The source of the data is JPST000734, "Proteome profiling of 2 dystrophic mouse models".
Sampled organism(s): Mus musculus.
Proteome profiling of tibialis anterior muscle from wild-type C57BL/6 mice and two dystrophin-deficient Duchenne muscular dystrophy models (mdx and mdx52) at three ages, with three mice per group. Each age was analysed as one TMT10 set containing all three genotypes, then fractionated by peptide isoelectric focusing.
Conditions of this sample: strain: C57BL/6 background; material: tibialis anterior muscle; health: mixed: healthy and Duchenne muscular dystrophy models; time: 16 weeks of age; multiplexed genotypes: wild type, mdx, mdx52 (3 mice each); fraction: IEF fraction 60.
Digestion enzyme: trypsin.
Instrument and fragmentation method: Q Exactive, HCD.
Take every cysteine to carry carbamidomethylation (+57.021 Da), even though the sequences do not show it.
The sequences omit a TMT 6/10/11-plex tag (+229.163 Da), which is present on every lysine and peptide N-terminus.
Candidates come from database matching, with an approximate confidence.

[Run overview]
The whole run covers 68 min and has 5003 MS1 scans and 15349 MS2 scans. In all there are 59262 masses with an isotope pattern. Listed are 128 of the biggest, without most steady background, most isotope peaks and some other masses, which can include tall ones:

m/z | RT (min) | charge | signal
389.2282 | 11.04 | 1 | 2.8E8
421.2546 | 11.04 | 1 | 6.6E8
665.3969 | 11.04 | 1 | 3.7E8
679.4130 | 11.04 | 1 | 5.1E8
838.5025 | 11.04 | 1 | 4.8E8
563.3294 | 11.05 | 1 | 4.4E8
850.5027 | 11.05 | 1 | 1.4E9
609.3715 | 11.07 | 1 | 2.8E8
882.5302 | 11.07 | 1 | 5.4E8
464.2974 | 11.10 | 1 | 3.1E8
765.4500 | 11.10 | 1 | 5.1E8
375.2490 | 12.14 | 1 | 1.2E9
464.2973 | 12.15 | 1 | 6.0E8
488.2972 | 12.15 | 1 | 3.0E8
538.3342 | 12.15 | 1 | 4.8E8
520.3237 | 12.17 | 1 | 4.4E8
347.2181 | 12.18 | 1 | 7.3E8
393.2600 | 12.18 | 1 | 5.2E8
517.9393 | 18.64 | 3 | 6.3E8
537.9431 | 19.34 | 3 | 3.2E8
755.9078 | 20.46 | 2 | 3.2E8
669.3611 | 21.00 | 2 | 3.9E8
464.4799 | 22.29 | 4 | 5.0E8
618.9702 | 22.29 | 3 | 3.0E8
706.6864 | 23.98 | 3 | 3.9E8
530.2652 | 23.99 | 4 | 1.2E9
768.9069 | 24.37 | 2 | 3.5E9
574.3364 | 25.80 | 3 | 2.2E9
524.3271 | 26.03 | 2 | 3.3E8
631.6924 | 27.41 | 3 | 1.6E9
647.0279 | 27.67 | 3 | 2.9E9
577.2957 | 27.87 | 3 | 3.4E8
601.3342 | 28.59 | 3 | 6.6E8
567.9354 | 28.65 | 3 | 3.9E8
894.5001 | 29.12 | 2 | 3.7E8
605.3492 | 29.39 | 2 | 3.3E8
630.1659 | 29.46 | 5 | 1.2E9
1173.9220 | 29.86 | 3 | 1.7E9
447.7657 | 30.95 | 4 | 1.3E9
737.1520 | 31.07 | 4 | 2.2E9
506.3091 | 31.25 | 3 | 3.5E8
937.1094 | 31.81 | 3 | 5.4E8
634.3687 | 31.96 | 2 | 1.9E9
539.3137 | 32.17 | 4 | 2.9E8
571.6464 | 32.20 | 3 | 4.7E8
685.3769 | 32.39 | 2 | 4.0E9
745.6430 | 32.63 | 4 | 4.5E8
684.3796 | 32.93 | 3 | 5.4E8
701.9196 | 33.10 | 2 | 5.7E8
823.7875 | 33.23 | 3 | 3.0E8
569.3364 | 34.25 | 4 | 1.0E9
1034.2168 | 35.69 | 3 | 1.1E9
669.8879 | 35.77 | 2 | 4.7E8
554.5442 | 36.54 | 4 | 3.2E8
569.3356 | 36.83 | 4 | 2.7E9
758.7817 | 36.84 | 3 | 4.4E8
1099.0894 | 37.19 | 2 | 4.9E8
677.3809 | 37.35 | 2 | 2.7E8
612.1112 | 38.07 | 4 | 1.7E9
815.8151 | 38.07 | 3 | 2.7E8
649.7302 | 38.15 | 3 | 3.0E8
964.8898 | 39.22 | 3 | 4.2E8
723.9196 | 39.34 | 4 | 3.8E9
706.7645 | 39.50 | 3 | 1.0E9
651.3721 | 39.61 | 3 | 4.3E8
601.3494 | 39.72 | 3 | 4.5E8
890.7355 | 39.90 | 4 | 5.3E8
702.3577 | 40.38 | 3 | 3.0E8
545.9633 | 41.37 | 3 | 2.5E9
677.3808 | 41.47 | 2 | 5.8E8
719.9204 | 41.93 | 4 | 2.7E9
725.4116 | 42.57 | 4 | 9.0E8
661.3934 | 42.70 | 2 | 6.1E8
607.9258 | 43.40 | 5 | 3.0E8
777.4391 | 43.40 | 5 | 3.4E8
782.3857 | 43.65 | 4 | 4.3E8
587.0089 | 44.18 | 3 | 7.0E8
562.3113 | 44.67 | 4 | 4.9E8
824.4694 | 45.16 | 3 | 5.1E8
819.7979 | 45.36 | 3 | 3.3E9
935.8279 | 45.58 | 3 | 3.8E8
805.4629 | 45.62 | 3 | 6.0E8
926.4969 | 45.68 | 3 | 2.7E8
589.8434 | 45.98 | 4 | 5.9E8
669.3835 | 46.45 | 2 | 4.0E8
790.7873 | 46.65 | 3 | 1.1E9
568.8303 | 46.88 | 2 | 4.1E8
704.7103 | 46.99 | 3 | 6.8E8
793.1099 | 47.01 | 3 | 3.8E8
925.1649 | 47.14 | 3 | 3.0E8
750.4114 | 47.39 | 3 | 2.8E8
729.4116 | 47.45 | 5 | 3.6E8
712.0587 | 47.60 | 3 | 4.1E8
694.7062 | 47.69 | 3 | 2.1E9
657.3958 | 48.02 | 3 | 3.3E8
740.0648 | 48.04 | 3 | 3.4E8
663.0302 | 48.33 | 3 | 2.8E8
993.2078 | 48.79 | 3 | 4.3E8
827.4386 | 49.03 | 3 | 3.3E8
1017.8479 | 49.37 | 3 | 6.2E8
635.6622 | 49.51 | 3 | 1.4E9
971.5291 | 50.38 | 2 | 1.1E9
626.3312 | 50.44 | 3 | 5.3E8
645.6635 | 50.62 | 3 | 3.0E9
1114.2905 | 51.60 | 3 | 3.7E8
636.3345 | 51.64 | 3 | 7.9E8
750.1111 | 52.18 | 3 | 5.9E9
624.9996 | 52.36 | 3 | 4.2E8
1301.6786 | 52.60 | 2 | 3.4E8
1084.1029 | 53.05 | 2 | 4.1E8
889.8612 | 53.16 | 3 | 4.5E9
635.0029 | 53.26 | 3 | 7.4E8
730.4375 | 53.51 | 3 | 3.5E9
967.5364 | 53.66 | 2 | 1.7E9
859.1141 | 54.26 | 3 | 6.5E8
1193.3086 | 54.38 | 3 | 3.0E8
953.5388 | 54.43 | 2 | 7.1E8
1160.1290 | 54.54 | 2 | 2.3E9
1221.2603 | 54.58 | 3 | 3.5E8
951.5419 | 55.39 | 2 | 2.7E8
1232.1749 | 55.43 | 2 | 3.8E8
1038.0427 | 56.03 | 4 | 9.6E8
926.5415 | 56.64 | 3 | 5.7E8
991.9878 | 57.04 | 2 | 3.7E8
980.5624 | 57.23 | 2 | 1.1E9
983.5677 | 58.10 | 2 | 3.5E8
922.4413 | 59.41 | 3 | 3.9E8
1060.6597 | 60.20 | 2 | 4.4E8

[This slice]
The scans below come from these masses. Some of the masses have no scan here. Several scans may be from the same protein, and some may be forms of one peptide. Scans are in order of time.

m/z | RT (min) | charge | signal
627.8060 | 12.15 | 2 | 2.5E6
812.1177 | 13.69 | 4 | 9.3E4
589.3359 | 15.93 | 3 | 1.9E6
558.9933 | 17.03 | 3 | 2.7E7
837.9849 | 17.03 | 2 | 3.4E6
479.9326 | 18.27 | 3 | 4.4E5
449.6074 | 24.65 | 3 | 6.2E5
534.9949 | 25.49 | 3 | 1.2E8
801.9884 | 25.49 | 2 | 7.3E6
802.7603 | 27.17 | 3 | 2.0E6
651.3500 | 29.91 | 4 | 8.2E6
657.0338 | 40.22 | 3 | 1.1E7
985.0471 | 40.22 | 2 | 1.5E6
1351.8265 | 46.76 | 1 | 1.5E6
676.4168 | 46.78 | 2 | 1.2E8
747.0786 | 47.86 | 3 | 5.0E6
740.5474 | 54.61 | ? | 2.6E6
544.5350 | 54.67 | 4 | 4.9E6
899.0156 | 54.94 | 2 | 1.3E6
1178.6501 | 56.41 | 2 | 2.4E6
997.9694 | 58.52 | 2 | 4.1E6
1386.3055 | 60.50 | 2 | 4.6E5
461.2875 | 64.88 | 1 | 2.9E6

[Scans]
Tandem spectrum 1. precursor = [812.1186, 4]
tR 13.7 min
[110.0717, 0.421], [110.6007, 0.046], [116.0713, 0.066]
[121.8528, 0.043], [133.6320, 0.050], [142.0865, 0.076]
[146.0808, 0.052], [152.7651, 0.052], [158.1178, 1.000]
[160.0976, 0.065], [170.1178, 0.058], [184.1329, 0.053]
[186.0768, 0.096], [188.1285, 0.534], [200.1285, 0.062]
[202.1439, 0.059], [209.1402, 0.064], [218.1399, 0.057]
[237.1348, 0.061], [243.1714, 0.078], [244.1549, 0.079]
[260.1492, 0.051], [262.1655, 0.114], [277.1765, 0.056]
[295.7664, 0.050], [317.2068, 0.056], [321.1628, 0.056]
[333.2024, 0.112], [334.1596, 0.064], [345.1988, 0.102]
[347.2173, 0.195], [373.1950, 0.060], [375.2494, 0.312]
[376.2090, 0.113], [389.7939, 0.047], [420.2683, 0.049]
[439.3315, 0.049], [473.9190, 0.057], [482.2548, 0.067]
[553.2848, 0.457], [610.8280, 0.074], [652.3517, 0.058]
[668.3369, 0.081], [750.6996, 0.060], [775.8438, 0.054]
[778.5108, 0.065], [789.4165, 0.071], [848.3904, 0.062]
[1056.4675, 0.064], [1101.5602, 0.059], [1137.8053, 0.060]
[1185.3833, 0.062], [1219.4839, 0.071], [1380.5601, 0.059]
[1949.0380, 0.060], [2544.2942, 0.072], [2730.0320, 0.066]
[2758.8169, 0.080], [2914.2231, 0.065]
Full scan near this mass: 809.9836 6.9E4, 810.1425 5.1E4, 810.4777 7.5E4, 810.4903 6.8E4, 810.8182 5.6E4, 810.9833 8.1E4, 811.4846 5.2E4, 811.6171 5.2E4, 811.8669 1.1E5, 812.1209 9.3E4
Peptide call: DHEHKDDEDDSEEDYHHVPSHGR as its M+2 isotope (confidence 90%)
From: Histidine-rich calcium-binding protein (Hrc, Q9WVE4)
Marked peaks:
mz,ion
553.2848,y5
110.0717,immonium H
345.1988,b1
668.3369,b7²⁺
610.8280,b6²⁺
1219.4839,b16-NH3²⁺
789.4165,y7
482.2548,b2
652.3517,y6
317.2068,a1

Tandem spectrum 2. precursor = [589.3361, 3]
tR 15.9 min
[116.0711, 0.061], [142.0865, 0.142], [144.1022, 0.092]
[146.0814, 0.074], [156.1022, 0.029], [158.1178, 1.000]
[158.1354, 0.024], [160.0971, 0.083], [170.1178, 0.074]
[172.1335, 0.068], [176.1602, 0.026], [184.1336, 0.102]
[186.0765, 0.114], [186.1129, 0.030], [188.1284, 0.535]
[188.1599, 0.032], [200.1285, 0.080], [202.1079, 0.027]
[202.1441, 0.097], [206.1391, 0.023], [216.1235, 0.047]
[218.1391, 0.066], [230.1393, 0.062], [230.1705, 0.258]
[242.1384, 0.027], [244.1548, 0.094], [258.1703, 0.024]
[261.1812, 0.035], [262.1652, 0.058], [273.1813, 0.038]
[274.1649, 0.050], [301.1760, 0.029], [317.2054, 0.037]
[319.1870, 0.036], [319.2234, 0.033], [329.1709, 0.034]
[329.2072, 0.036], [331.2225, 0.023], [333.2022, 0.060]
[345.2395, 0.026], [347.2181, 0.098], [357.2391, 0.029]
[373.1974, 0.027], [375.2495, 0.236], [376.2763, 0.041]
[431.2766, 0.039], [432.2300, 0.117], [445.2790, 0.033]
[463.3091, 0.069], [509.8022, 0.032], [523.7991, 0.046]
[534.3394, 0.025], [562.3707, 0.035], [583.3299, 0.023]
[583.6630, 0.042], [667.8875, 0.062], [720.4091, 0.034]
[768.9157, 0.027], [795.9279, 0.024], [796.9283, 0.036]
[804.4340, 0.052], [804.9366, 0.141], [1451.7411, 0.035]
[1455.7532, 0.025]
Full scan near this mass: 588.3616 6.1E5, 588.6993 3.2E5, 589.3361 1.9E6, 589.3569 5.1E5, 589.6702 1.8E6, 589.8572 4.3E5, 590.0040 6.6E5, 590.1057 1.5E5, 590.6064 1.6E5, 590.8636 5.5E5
Peptide call: SDKQEEQSK (confidence 90%)
From: Supervillin (Svil, Q8K4L3)
Marked peaks:
mz,ion
230.1705,intact tag
432.2300,b2
463.3091,y2
667.8875,y7²⁺
523.7991,b5²⁺
583.6630,p-NH3³⁺
376.2763,y1
317.2054,b1
720.4091,y4
583.3299,p-H2O³⁺

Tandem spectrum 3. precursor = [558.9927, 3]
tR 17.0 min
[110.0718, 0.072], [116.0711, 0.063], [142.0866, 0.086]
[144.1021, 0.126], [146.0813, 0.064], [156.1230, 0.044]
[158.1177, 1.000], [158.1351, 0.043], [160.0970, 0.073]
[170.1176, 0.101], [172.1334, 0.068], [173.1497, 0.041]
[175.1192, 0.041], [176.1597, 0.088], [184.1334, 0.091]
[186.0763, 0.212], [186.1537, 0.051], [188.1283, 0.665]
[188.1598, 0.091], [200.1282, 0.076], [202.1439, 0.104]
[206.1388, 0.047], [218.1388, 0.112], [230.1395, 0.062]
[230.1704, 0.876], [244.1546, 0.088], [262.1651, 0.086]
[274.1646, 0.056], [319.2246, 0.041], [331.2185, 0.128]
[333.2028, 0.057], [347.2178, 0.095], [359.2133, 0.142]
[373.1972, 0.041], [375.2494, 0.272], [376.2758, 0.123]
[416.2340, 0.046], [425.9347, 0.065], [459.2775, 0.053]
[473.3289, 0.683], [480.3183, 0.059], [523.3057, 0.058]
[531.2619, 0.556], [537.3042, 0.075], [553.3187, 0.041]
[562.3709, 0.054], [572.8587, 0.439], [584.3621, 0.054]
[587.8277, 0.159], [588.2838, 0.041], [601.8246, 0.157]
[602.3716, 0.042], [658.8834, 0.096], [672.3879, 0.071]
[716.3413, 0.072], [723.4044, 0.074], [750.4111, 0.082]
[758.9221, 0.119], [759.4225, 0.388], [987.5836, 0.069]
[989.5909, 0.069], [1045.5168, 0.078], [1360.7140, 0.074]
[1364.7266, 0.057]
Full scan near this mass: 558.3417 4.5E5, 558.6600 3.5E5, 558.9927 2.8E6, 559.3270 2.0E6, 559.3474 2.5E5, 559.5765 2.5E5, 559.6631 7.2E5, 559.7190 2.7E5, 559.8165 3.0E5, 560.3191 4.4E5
Peptide call: EGDGQKEPK (confidence 99%)
From: Supervillin (Svil, Q8K4L3)
Marked peaks:
mz,ion
230.1704,intact tag
473.3289,y2
531.2619,b3
572.8587,y6²⁺
601.8246,b7²⁺
359.2133,b1
331.2185,a1
376.2758,y1
658.8834,y8²⁺
537.3042,b6²⁺
716.3413,b5
672.3879,internal GQKE
480.3183,y4²⁺
584.3621,y3-H2O
416.2340,b2
602.3716,y3
553.3187,p-NH3³⁺
588.2838,b4

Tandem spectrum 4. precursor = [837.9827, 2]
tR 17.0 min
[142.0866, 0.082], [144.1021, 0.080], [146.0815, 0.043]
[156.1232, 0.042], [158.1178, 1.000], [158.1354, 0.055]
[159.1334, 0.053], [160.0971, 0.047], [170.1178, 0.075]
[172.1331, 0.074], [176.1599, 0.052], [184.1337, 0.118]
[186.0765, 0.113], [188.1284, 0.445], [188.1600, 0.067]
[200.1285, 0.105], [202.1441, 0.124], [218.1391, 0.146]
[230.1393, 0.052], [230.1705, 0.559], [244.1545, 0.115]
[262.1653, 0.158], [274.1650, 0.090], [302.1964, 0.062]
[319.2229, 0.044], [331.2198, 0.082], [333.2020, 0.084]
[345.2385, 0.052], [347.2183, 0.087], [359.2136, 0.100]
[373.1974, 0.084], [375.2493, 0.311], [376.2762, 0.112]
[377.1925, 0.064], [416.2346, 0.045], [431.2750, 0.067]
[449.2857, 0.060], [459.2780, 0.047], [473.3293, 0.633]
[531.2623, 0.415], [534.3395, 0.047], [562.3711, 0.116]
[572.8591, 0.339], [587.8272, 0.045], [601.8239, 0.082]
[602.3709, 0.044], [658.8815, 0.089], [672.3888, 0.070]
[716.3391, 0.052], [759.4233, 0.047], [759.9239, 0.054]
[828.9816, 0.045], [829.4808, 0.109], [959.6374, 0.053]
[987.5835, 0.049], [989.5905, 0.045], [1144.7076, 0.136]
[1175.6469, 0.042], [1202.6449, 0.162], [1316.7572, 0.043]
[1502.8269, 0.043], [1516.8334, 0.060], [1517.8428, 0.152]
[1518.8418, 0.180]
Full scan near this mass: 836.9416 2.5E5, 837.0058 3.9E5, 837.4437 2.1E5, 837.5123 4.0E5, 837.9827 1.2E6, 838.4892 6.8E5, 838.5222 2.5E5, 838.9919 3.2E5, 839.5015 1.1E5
Same neutral mass as scan 3, in a different charge state and at about the same time. Recurring here: scan 3's b3, b5, b7²⁺, y1, y2, y3, y6²⁺ and y8²⁺.
Peptide call: EGDGQKEPK (confidence 99%)
From: Supervillin (Svil, Q8K4L3)
Marked peaks:
mz,ion
473.3293,y2
230.1705,intact tag
531.2623,b3
572.8591,y6²⁺
1202.6449,b7
1144.7076,y6
376.2762,y1
359.2136,b1
658.8815,y8²⁺
601.8239,b7²⁺
331.2198,a1
672.3888,internal GQKE
959.6374,y4
716.3391,b5
828.9816,p-H2O²⁺
416.2346,b2
602.3709,y3
1316.7572,y8

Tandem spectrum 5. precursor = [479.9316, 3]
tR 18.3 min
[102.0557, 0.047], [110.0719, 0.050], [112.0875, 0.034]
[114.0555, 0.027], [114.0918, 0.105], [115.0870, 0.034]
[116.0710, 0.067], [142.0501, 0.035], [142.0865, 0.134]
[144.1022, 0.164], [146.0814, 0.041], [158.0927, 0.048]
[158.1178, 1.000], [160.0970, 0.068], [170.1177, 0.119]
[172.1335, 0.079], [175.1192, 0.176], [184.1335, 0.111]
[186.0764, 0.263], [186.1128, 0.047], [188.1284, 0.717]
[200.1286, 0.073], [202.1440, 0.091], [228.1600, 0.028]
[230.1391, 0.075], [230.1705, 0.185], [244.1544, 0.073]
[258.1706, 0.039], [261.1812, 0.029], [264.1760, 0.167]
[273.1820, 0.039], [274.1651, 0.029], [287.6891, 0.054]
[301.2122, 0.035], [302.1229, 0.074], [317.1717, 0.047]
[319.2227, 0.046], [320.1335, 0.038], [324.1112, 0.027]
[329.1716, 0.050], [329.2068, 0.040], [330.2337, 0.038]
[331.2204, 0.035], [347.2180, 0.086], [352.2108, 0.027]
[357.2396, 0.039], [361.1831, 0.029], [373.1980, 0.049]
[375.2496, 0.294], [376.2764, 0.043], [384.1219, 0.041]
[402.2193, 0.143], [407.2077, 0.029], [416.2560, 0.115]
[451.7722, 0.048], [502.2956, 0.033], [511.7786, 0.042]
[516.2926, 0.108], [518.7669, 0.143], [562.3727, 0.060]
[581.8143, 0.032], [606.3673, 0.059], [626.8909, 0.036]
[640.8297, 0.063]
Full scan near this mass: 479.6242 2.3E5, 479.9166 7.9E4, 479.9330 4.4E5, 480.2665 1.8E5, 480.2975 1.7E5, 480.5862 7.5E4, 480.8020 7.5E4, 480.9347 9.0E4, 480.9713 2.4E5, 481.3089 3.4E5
Peptide call: ADKEEMTR (confidence 90%)
From: V-type proton ATPase subunit C 1 (Atp6v1c1, Q9Z1G3)
Marked peaks:
mz,ion
230.1705,intact tag
175.1192,y1
516.2926,b5²⁺
451.7722,b4²⁺
158.0927,y1-NH3
102.0557,immonium E
511.7786,y6²⁺
112.0875,immonium R-NH3
581.8143,b6²⁺
407.2077,y3

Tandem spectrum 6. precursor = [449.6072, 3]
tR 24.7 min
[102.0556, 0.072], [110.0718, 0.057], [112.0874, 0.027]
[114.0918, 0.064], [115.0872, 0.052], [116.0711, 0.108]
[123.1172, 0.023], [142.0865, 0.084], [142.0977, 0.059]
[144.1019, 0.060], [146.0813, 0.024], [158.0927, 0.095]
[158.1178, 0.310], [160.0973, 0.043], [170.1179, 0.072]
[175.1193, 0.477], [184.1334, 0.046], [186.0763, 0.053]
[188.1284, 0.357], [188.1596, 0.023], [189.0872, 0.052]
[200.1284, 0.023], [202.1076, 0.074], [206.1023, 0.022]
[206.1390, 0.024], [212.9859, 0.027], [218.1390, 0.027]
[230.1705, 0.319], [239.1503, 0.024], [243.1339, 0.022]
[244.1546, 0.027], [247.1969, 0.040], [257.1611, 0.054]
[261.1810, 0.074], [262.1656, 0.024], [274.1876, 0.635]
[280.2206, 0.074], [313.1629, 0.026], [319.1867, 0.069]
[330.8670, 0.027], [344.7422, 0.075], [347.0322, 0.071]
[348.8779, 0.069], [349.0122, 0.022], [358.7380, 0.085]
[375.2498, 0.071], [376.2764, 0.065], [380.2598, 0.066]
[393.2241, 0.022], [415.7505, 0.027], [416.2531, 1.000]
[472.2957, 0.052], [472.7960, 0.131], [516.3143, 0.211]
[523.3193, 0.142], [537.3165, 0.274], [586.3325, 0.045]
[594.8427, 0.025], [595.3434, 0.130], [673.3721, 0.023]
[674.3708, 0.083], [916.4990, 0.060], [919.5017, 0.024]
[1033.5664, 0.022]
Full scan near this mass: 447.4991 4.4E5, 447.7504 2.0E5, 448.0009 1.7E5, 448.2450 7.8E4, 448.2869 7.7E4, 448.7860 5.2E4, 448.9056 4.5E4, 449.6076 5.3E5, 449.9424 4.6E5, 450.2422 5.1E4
Peptide call: KEDIEVR (confidence 95%)
From: Structural maintenance of chromosomes protein 6 (Smc6, Q924W5)
Marked peaks:
mz,ion
416.2531,b3²⁺
274.1876,y2
175.1193,y1
230.1705,intact tag
537.3165,b5²⁺
516.3143,y4
472.7960,b4²⁺
158.0927,y1-NH3
358.7380,b2²⁺
102.0556,immonium E
257.1611,y2-NH3
112.0874,immonium R-NH3
243.1339,internal IE

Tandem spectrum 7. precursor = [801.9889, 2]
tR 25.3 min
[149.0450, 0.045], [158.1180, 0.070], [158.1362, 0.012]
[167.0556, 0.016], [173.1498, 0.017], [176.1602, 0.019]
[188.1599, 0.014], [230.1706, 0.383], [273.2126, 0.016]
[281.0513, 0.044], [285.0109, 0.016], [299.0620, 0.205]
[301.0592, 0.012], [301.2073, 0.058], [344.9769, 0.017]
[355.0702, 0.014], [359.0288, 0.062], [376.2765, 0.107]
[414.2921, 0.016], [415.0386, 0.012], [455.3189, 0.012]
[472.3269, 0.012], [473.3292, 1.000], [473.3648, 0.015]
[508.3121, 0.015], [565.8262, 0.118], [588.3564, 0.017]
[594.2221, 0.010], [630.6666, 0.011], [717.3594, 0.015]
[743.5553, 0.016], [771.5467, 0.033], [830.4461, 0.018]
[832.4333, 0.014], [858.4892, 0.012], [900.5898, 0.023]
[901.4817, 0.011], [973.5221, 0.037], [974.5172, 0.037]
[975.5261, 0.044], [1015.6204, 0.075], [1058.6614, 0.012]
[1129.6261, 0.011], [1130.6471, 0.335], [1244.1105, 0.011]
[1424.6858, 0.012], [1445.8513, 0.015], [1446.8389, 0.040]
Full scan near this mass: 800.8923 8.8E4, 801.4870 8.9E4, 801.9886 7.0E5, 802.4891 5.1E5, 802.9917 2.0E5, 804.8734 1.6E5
Peptide call: ALKEDDPK (confidence 99%)
From: COP9 signalosome complex subunit 2 (Cops2, P61202)
Marked peaks:
mz,ion
473.3292,y2
230.1706,intact tag
1130.6471,b6
565.8262,b6²⁺
376.2765,y1
1015.6204,b5
301.2073,b1
771.5467,b3
900.5898,b4
588.3564,y3
743.5553,a3
414.2921,b2
273.2126,a1
508.3121,b5²⁺
717.3594,internal KEDD
832.4333,y5
455.3189,y2-H2O

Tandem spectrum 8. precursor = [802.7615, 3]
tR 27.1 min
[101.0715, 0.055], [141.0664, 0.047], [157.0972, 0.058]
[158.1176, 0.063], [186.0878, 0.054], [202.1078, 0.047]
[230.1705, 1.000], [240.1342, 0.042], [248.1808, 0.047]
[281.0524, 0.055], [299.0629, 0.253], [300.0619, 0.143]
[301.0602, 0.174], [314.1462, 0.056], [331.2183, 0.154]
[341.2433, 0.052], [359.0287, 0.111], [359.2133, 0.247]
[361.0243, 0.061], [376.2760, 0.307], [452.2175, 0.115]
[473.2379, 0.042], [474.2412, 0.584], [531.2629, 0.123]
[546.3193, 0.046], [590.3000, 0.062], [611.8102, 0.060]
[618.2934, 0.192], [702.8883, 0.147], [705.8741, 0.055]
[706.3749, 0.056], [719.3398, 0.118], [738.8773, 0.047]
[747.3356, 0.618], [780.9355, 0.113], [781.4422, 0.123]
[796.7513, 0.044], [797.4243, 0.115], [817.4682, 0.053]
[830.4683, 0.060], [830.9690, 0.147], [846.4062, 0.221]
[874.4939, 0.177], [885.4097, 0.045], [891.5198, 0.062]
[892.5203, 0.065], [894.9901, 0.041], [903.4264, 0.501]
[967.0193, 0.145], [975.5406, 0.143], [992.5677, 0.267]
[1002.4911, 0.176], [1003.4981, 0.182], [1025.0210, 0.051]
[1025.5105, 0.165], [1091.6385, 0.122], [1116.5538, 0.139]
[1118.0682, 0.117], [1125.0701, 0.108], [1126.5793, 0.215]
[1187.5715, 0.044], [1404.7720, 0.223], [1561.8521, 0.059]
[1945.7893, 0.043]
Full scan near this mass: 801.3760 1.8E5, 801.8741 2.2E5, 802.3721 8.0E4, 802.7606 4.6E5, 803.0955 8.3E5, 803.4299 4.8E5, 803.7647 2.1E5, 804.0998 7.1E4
Peptide call: EDGSEVGVGGAQVTGSNTRK (confidence 99%)
From: Cullin-3 (Cul3, Q9JLV5)
Marked peaks:
mz,ion
230.1705,intact tag
747.3356,b5
474.2412,b2
903.4264,b7
376.2760,y1
992.5677,y7
359.2133,b1
1404.7720,y12
846.4062,b6
618.2934,b4
1003.4981,b8+i
874.4939,y6-NH3
1002.4911,b8
331.2183,a1
702.8883,y12²⁺
967.0193,y18²⁺
975.5406,y7-NH3
781.4422,y14²⁺+i
531.2629,b3
1091.6385,y8
719.3398,a5
780.9355,y14²⁺
892.5203,y6+i
891.5198,y6
590.3000,a4
830.4683,y15²⁺
157.0972,internal VG
314.1462,internal GGAQ
101.0715,immonium Q
186.0878,internal GGA
817.4682,y5-NH3
546.3193,y8²⁺
885.4097,b7-H2O
796.7513,p-H2O³⁺
1187.5715,b11
894.9901,y16²⁺

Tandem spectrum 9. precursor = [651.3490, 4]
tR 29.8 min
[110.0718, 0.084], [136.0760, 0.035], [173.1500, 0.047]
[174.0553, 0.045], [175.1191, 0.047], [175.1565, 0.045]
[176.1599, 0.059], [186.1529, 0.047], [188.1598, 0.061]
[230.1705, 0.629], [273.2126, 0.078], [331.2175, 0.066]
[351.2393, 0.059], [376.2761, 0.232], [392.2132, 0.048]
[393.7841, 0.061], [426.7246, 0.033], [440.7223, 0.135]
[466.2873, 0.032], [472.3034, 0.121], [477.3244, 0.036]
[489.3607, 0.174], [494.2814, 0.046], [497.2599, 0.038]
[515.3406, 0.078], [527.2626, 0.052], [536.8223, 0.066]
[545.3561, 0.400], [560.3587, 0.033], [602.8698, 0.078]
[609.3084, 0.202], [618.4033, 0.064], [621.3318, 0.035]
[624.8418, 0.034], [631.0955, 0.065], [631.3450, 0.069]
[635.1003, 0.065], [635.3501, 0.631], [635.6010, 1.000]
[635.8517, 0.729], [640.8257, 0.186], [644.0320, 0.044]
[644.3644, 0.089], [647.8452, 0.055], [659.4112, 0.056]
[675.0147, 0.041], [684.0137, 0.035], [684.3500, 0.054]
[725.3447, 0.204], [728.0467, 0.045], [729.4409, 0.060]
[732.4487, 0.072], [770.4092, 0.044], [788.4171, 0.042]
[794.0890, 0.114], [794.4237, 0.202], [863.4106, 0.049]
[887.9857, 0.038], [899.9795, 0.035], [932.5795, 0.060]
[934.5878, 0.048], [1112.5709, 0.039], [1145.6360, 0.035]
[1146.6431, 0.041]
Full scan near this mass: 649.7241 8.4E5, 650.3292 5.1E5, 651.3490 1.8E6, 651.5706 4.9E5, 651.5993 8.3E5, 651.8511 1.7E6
Peptide call: TYDRDNSGM[+15.9949]IDKNELK (confidence 99%)
From: Programmed cell death protein 6 (Pdcd6, P12815)
Marked peaks:
mz,ion
635.6010,p-CH4SO⁴⁺+i
635.8517,p-CH4SO⁴⁺+2i
635.3501,p-CH4SO⁴⁺
230.1705,intact tag
545.3561,y5²⁺
376.2761,y1
609.3084,b3
489.3607,y2
440.7223,b5²⁺
602.8698,y6²⁺
732.4487,y4
331.2175,b1
618.4033,y3
659.4112,y7²⁺
863.4106,b5-NH3
494.2814,b2
136.0760,immonium Y
466.2873,a2

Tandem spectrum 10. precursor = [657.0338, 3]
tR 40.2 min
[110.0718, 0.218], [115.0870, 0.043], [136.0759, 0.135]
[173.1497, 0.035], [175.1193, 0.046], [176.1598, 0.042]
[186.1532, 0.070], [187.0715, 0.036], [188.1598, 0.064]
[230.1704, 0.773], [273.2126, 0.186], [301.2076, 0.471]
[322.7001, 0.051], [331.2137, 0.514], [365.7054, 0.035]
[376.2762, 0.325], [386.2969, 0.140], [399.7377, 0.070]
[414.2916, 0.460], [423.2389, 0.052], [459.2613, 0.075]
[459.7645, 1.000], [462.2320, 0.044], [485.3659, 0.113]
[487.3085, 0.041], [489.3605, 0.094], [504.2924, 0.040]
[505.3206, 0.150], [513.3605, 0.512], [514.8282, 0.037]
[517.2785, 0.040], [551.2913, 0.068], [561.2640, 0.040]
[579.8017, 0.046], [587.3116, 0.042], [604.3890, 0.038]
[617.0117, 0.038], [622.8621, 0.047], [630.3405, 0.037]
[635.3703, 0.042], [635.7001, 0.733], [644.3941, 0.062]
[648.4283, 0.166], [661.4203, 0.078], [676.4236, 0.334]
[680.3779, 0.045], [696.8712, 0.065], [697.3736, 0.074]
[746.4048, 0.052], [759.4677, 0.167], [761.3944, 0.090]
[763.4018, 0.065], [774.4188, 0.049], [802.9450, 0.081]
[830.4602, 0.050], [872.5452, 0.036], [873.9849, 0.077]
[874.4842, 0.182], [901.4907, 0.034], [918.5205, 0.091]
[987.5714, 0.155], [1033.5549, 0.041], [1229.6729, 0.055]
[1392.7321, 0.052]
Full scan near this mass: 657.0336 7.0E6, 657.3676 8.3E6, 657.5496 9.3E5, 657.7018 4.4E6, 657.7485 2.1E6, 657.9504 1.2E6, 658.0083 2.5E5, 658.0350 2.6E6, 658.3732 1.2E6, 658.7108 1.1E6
Peptide call: AIVYM[+15.9949]IDAADREK (confidence 99%)
From: ADP-ribosylation factor-like protein 8B (Arl8b, Q9CQW2)
Marked peaks:
mz,ion
459.7645,y6²⁺
230.1704,intact tag
635.7001,p-CH4SO³⁺
331.2137,y3²⁺
513.3605,b3
301.2076,b1
414.2916,b2
676.4236,b4
376.2762,y1
273.2126,a1
648.4283,a4
987.5714,b7-CH4SO
505.3206,y2
386.2969,a2
136.0759,immonium Y
485.3659,a3
918.5205,y6
661.4203,y3
644.3941,y3-NH3
1229.6729,y9-CH4SO
1392.7321,y10-CH4SO
322.7001,y3-NH3²⁺
830.4602,y5-NH3
1033.5549,y7
487.3085,y2-H2O
517.2785,y7²⁺
187.0715,internal DA
872.5452,b6-CH4SO
901.4907,y6-NH3

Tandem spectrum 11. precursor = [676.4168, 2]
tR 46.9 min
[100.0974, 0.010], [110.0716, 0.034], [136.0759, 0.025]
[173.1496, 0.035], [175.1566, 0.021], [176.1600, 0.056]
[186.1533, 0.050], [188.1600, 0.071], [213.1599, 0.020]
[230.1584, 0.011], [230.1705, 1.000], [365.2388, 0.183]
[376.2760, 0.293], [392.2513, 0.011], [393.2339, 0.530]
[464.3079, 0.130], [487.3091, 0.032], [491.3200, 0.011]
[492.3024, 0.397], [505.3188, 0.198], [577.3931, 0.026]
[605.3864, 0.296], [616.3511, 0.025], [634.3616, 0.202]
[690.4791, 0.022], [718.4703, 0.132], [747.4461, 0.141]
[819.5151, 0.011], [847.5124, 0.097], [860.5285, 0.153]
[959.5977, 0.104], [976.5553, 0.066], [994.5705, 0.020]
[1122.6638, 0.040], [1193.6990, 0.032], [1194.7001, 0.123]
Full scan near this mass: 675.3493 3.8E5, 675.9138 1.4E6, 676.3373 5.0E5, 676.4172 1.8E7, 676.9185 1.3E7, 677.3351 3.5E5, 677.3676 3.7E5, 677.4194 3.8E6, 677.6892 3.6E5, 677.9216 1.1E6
Peptide call: YVLLEEK (confidence 99%)
From: Alpha-2-macroglobulin receptor-associated protein (Lrpap1, P55302)
Marked peaks:
mz,ion
230.1705,intact tag
393.2339,b1
492.3024,b2
605.3864,b3
376.2760,y1
634.3616,y3
505.3188,y2
365.2388,a1
860.5285,y5
747.4461,y4
718.4703,b4
464.3079,a2
959.5977,y6
847.5124,b5
976.5553,b6
487.3091,y2-H2O
577.3931,a3
136.0759,immonium Y
616.3511,y3-H2O
690.4791,a4
213.1599,internal VL
819.5151,a5

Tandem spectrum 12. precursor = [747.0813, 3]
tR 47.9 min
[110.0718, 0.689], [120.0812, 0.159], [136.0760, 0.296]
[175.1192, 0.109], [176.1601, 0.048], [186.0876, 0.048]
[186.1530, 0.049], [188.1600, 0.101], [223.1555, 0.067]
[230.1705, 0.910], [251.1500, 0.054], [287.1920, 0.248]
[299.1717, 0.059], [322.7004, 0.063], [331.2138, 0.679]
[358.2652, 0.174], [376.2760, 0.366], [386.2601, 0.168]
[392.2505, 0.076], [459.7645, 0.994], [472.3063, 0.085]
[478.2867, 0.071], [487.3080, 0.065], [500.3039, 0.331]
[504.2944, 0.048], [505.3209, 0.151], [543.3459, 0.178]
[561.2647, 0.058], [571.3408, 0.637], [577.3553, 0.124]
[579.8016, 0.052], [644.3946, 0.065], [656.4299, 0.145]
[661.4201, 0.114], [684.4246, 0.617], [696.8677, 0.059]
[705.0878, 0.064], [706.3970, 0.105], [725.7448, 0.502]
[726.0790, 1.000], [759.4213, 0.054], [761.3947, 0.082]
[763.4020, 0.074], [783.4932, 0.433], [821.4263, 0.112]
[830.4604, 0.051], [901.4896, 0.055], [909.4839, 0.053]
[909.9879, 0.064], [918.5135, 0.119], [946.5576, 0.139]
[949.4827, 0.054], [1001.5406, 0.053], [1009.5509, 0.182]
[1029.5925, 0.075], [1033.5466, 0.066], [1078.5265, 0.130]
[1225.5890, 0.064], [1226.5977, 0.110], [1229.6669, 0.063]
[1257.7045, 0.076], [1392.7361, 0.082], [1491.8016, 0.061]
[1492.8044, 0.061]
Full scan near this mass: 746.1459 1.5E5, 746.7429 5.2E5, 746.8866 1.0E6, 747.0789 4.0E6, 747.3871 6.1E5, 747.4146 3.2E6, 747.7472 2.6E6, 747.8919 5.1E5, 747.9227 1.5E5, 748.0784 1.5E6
Relative to scan 10, the neutral mass is about 270.14 Da heavier. Recurring here: that scan's y1, y2, y3, y3²⁺, y6, y6²⁺ and y7. Shifted by that mass: that scan's b1 to 571.3408 (b4 here), b2 to 684.4246 (b5 here), b3 to 783.4932 (b6 here), b4 to 946.5576 (b7 here).
Peptide call: GVNAIVYM[+15.9949]IDAADREK (confidence 99%)
From: ADP-ribosylation factor-like protein 8B (Arl8b, Q9CQW2)
Marked peaks:
mz,ion
726.0790,p-CH4SO³⁺+i
459.7645,y6²⁺
230.1705,intact tag
331.2138,y3²⁺
571.3408,b4
684.4246,b5
725.7448,p-CH4SO³⁺
783.4932,b6
376.2760,y1
500.3039,b3
136.0760,immonium Y
287.1920,b1
543.3459,a4
358.2652,a2
386.2601,b2
505.3209,y2
656.4299,a5
946.5576,b7
918.5135,y6
661.4201,y3
472.3063,a3
1392.7361,b11
1257.7045,b10-CH4SO
1029.5925,b8-CH4SO
1033.5466,y7
644.3946,y3-NH3
487.3080,y2-H2O
322.7004,y3-NH3²⁺
1229.6669,y9-CH4SO
1492.8044,y11-CH4SO+i
1491.8016,y11-CH4SO
299.1717,internal NAI
901.4896,y6-NH3
759.4213,y4-NH3
830.4604,y5-NH3
186.0876,internal NA

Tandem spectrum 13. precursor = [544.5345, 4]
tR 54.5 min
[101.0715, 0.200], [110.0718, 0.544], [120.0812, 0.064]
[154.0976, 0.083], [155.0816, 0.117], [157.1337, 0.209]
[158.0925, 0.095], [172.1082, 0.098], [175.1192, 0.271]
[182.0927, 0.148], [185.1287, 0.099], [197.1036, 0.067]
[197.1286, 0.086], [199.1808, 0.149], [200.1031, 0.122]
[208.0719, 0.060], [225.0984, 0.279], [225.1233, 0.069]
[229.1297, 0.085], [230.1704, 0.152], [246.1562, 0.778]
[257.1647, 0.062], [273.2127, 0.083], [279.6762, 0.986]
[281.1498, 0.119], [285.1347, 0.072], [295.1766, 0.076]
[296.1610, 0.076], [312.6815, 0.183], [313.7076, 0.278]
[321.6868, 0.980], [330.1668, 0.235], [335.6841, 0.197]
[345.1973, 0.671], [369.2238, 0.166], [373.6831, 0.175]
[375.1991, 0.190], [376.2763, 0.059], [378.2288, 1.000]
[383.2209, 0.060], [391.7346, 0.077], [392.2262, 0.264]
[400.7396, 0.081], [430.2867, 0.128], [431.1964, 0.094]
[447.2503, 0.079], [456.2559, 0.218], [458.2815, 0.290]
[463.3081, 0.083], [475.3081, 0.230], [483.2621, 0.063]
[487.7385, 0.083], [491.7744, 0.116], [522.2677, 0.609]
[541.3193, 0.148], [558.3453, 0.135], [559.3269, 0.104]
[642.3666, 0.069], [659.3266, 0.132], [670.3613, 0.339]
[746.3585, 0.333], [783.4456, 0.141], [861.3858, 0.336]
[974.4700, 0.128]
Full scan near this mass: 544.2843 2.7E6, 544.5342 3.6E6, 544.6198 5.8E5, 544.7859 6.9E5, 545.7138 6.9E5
Peptide call: DVPELSQHM[+15.9949]QESTAK as its M+1 isotope (confidence 40%); else other (confidence 60%)
From: Dystonin (Dst, Q91ZU6), if the peptide is right
Marked peaks:
mz,ion
345.1973,b1
110.0718,immonium H
670.3613,b4
101.0715,immonium Q
230.1704,intact tag
541.3193,b3
783.4456,b5
430.2867,y2-NH3
642.3666,a4
376.2763,y1

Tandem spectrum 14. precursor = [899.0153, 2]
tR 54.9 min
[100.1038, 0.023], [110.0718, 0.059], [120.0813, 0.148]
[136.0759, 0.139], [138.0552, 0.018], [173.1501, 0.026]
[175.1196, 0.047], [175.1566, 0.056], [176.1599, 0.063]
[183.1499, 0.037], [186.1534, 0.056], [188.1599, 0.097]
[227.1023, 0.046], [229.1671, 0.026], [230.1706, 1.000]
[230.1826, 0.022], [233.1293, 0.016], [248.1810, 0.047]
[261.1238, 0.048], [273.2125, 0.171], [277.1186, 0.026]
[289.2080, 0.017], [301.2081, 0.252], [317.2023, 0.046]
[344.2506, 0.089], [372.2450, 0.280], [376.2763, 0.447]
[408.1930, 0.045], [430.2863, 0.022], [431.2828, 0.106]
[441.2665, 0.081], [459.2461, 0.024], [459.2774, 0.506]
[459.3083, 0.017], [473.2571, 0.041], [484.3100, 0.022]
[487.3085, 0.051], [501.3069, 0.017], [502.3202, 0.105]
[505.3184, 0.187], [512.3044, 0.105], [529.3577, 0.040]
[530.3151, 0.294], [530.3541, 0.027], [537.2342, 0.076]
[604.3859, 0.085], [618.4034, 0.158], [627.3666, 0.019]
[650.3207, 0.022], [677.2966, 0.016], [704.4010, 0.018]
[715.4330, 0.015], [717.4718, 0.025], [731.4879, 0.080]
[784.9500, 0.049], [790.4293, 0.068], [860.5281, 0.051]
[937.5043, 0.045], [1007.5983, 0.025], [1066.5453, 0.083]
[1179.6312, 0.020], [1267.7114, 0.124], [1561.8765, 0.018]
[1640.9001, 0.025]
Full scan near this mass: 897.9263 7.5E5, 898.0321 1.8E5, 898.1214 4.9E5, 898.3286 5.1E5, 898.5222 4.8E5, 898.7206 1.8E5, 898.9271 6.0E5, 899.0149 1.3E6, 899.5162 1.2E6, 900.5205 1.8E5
Peptide call: AASAPYFEILEK (confidence 99%)
From: Gamma-tubulin complex component 2 (Tubgcp2, Q921G8)
Marked peaks:
mz,ion
230.1706,intact tag
459.2774,b3
376.2763,y1
530.3151,b4
372.2450,b2
301.2081,b1
505.3184,y2
273.2125,a1
618.4034,y3
120.0813,immonium F
136.0759,immonium Y
1267.7114,y8
431.2828,a3
512.3044,b4-H2O
502.3202,a4
344.2506,a2
1066.5453,b8
441.2665,b3-H2O
731.4879,y4
537.2342,internal PYFE
790.4293,b6
487.3085,y2-H2O
860.5281,y5
261.1238,internal PY
937.5043,b7
408.1930,internal PYF
277.1186,internal FE
1007.5983,y6
650.3207,internal PYFEI
1179.6312,b9
627.3666,b5
233.1293,internal PY-CO

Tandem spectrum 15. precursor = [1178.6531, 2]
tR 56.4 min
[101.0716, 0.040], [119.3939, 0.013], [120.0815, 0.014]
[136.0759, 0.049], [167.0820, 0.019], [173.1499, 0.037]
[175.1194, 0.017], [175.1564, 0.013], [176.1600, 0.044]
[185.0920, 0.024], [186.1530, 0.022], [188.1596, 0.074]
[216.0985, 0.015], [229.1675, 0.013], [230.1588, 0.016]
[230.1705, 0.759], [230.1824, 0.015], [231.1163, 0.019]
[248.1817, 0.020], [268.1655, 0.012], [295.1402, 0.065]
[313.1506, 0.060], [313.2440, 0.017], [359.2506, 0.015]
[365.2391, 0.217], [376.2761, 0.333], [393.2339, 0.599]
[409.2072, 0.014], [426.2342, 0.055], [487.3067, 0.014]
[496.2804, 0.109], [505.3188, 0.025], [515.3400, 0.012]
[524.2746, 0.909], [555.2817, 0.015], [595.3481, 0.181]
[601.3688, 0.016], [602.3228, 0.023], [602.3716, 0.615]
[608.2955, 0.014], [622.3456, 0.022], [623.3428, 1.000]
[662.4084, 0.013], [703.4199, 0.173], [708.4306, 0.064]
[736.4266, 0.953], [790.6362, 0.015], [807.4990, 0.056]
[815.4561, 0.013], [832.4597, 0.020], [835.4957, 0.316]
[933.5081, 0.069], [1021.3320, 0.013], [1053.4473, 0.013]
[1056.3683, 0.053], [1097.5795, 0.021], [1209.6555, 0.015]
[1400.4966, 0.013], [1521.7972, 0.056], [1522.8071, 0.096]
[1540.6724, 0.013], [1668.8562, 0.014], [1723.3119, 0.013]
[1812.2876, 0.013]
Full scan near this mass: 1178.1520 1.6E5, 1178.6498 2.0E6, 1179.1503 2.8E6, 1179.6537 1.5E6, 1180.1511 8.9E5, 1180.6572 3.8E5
Peptide call: YMVLVPSQLYTETPEK (confidence 99%)
From: Murinoglobulin-1 (Mug1, P28665) (or a close relative)
Marked peaks:
mz,ion
623.3428,b3
736.4266,b4
524.2746,b2
230.1705,intact tag
602.3716,y3
393.2339,b1
376.2761,y1
835.4957,b5
365.2391,a1
595.3481,a3
703.4199,y4
496.2804,a2
1522.8071,y11+i
933.5081,y6
295.1402,internal PSQ-H2O
708.4306,a4
313.1506,internal PSQ
1521.7972,y11
807.4990,a5
426.2342,internal PSQL
136.0759,immonium Y
101.0716,immonium Q
505.3188,y2
185.0920,internal PS
832.4597,y5
167.0820,internal PS-H2O
231.1163,internal MV
216.0985,internal SQ
1209.6555,y8
359.2506,y1-NH3
487.3067,y2-H2O

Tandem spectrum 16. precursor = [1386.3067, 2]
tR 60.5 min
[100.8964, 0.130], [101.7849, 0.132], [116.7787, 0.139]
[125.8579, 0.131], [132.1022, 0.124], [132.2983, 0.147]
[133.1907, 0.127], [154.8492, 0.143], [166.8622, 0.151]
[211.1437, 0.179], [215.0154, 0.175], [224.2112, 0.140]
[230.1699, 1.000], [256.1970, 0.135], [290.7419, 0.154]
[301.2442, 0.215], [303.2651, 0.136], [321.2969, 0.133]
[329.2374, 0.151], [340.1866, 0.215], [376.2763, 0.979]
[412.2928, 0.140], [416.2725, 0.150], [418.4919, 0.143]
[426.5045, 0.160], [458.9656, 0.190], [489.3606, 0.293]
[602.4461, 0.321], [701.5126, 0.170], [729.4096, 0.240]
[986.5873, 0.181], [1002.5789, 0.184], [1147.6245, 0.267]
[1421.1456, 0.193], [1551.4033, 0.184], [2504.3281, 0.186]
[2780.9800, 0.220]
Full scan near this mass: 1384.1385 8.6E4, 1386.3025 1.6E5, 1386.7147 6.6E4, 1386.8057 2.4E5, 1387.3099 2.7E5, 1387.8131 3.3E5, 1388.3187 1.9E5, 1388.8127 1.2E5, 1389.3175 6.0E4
Peptide call: none found

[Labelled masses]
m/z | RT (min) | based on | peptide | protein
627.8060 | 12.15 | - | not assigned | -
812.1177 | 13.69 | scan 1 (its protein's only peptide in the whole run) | DHEHKDDEDDSEEDYHHVPSHGR as its M+2 isotope | Hrc (rests on one peptide)
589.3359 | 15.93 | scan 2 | SDKQEEQSK | Svil
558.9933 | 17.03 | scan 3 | EGDGQKEPK | Svil
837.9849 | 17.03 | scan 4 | EGDGQKEPK | Svil
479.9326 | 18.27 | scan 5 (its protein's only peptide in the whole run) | ADKEEMTR | Atp6v1c1 (rests on one peptide)
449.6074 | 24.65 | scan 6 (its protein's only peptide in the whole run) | KEDIEVR | Smc6 (rests on one peptide)
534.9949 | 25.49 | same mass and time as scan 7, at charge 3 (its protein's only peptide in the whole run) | ALKEDDPK | Cops2 (rests on one peptide)
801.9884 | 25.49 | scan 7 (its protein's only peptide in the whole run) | ALKEDDPK | Cops2 (rests on one peptide)
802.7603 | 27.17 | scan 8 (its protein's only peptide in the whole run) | EDGSEVGVGGAQVTGSNTRK | Cul3 (rests on one peptide)
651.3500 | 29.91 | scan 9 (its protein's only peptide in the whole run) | TYDRDNSGM[+15.9949]IDKNELK | Pdcd6 (rests on one peptide)
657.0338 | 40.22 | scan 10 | AIVYM[+15.9949]IDAADREK | Arl8b
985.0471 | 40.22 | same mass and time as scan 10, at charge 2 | AIVYM[+15.9949]IDAADREK | Arl8b
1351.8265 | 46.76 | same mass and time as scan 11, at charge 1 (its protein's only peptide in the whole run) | YVLLEEK | Lrpap1 (rests on one peptide)
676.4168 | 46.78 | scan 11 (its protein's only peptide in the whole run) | YVLLEEK | Lrpap1 (rests on one peptide)
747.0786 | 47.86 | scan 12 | GVNAIVYM[+15.9949]IDAADREK | Arl8b
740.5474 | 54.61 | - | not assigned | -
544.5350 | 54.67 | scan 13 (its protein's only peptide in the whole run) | DVPELSQHM[+15.9949]QESTAK as its M+1 isotope (only a guess) | Dst, if the peptide is right (rests on one peptide)
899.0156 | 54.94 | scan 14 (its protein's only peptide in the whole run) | AASAPYFEILEK | Tubgcp2 (rests on one peptide)
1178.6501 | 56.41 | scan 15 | YMVLVPSQLYTETPEK | Mug1 (or a close relative)
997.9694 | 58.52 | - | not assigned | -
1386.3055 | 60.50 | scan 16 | not assigned | -
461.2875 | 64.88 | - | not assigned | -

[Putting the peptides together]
- Scans 2, 3 and 4: 2 peptides of Supervillin (Svil, Q8K4L3). These scans cover residues 147-155 and 944-952 of its 2170 residues.
- Scans 10 and 12: 2 peptides of ADP-ribosylation factor-like protein 8B (Arl8b, Q9CQW2). These scans cover residues 88-103 of its 186 residues.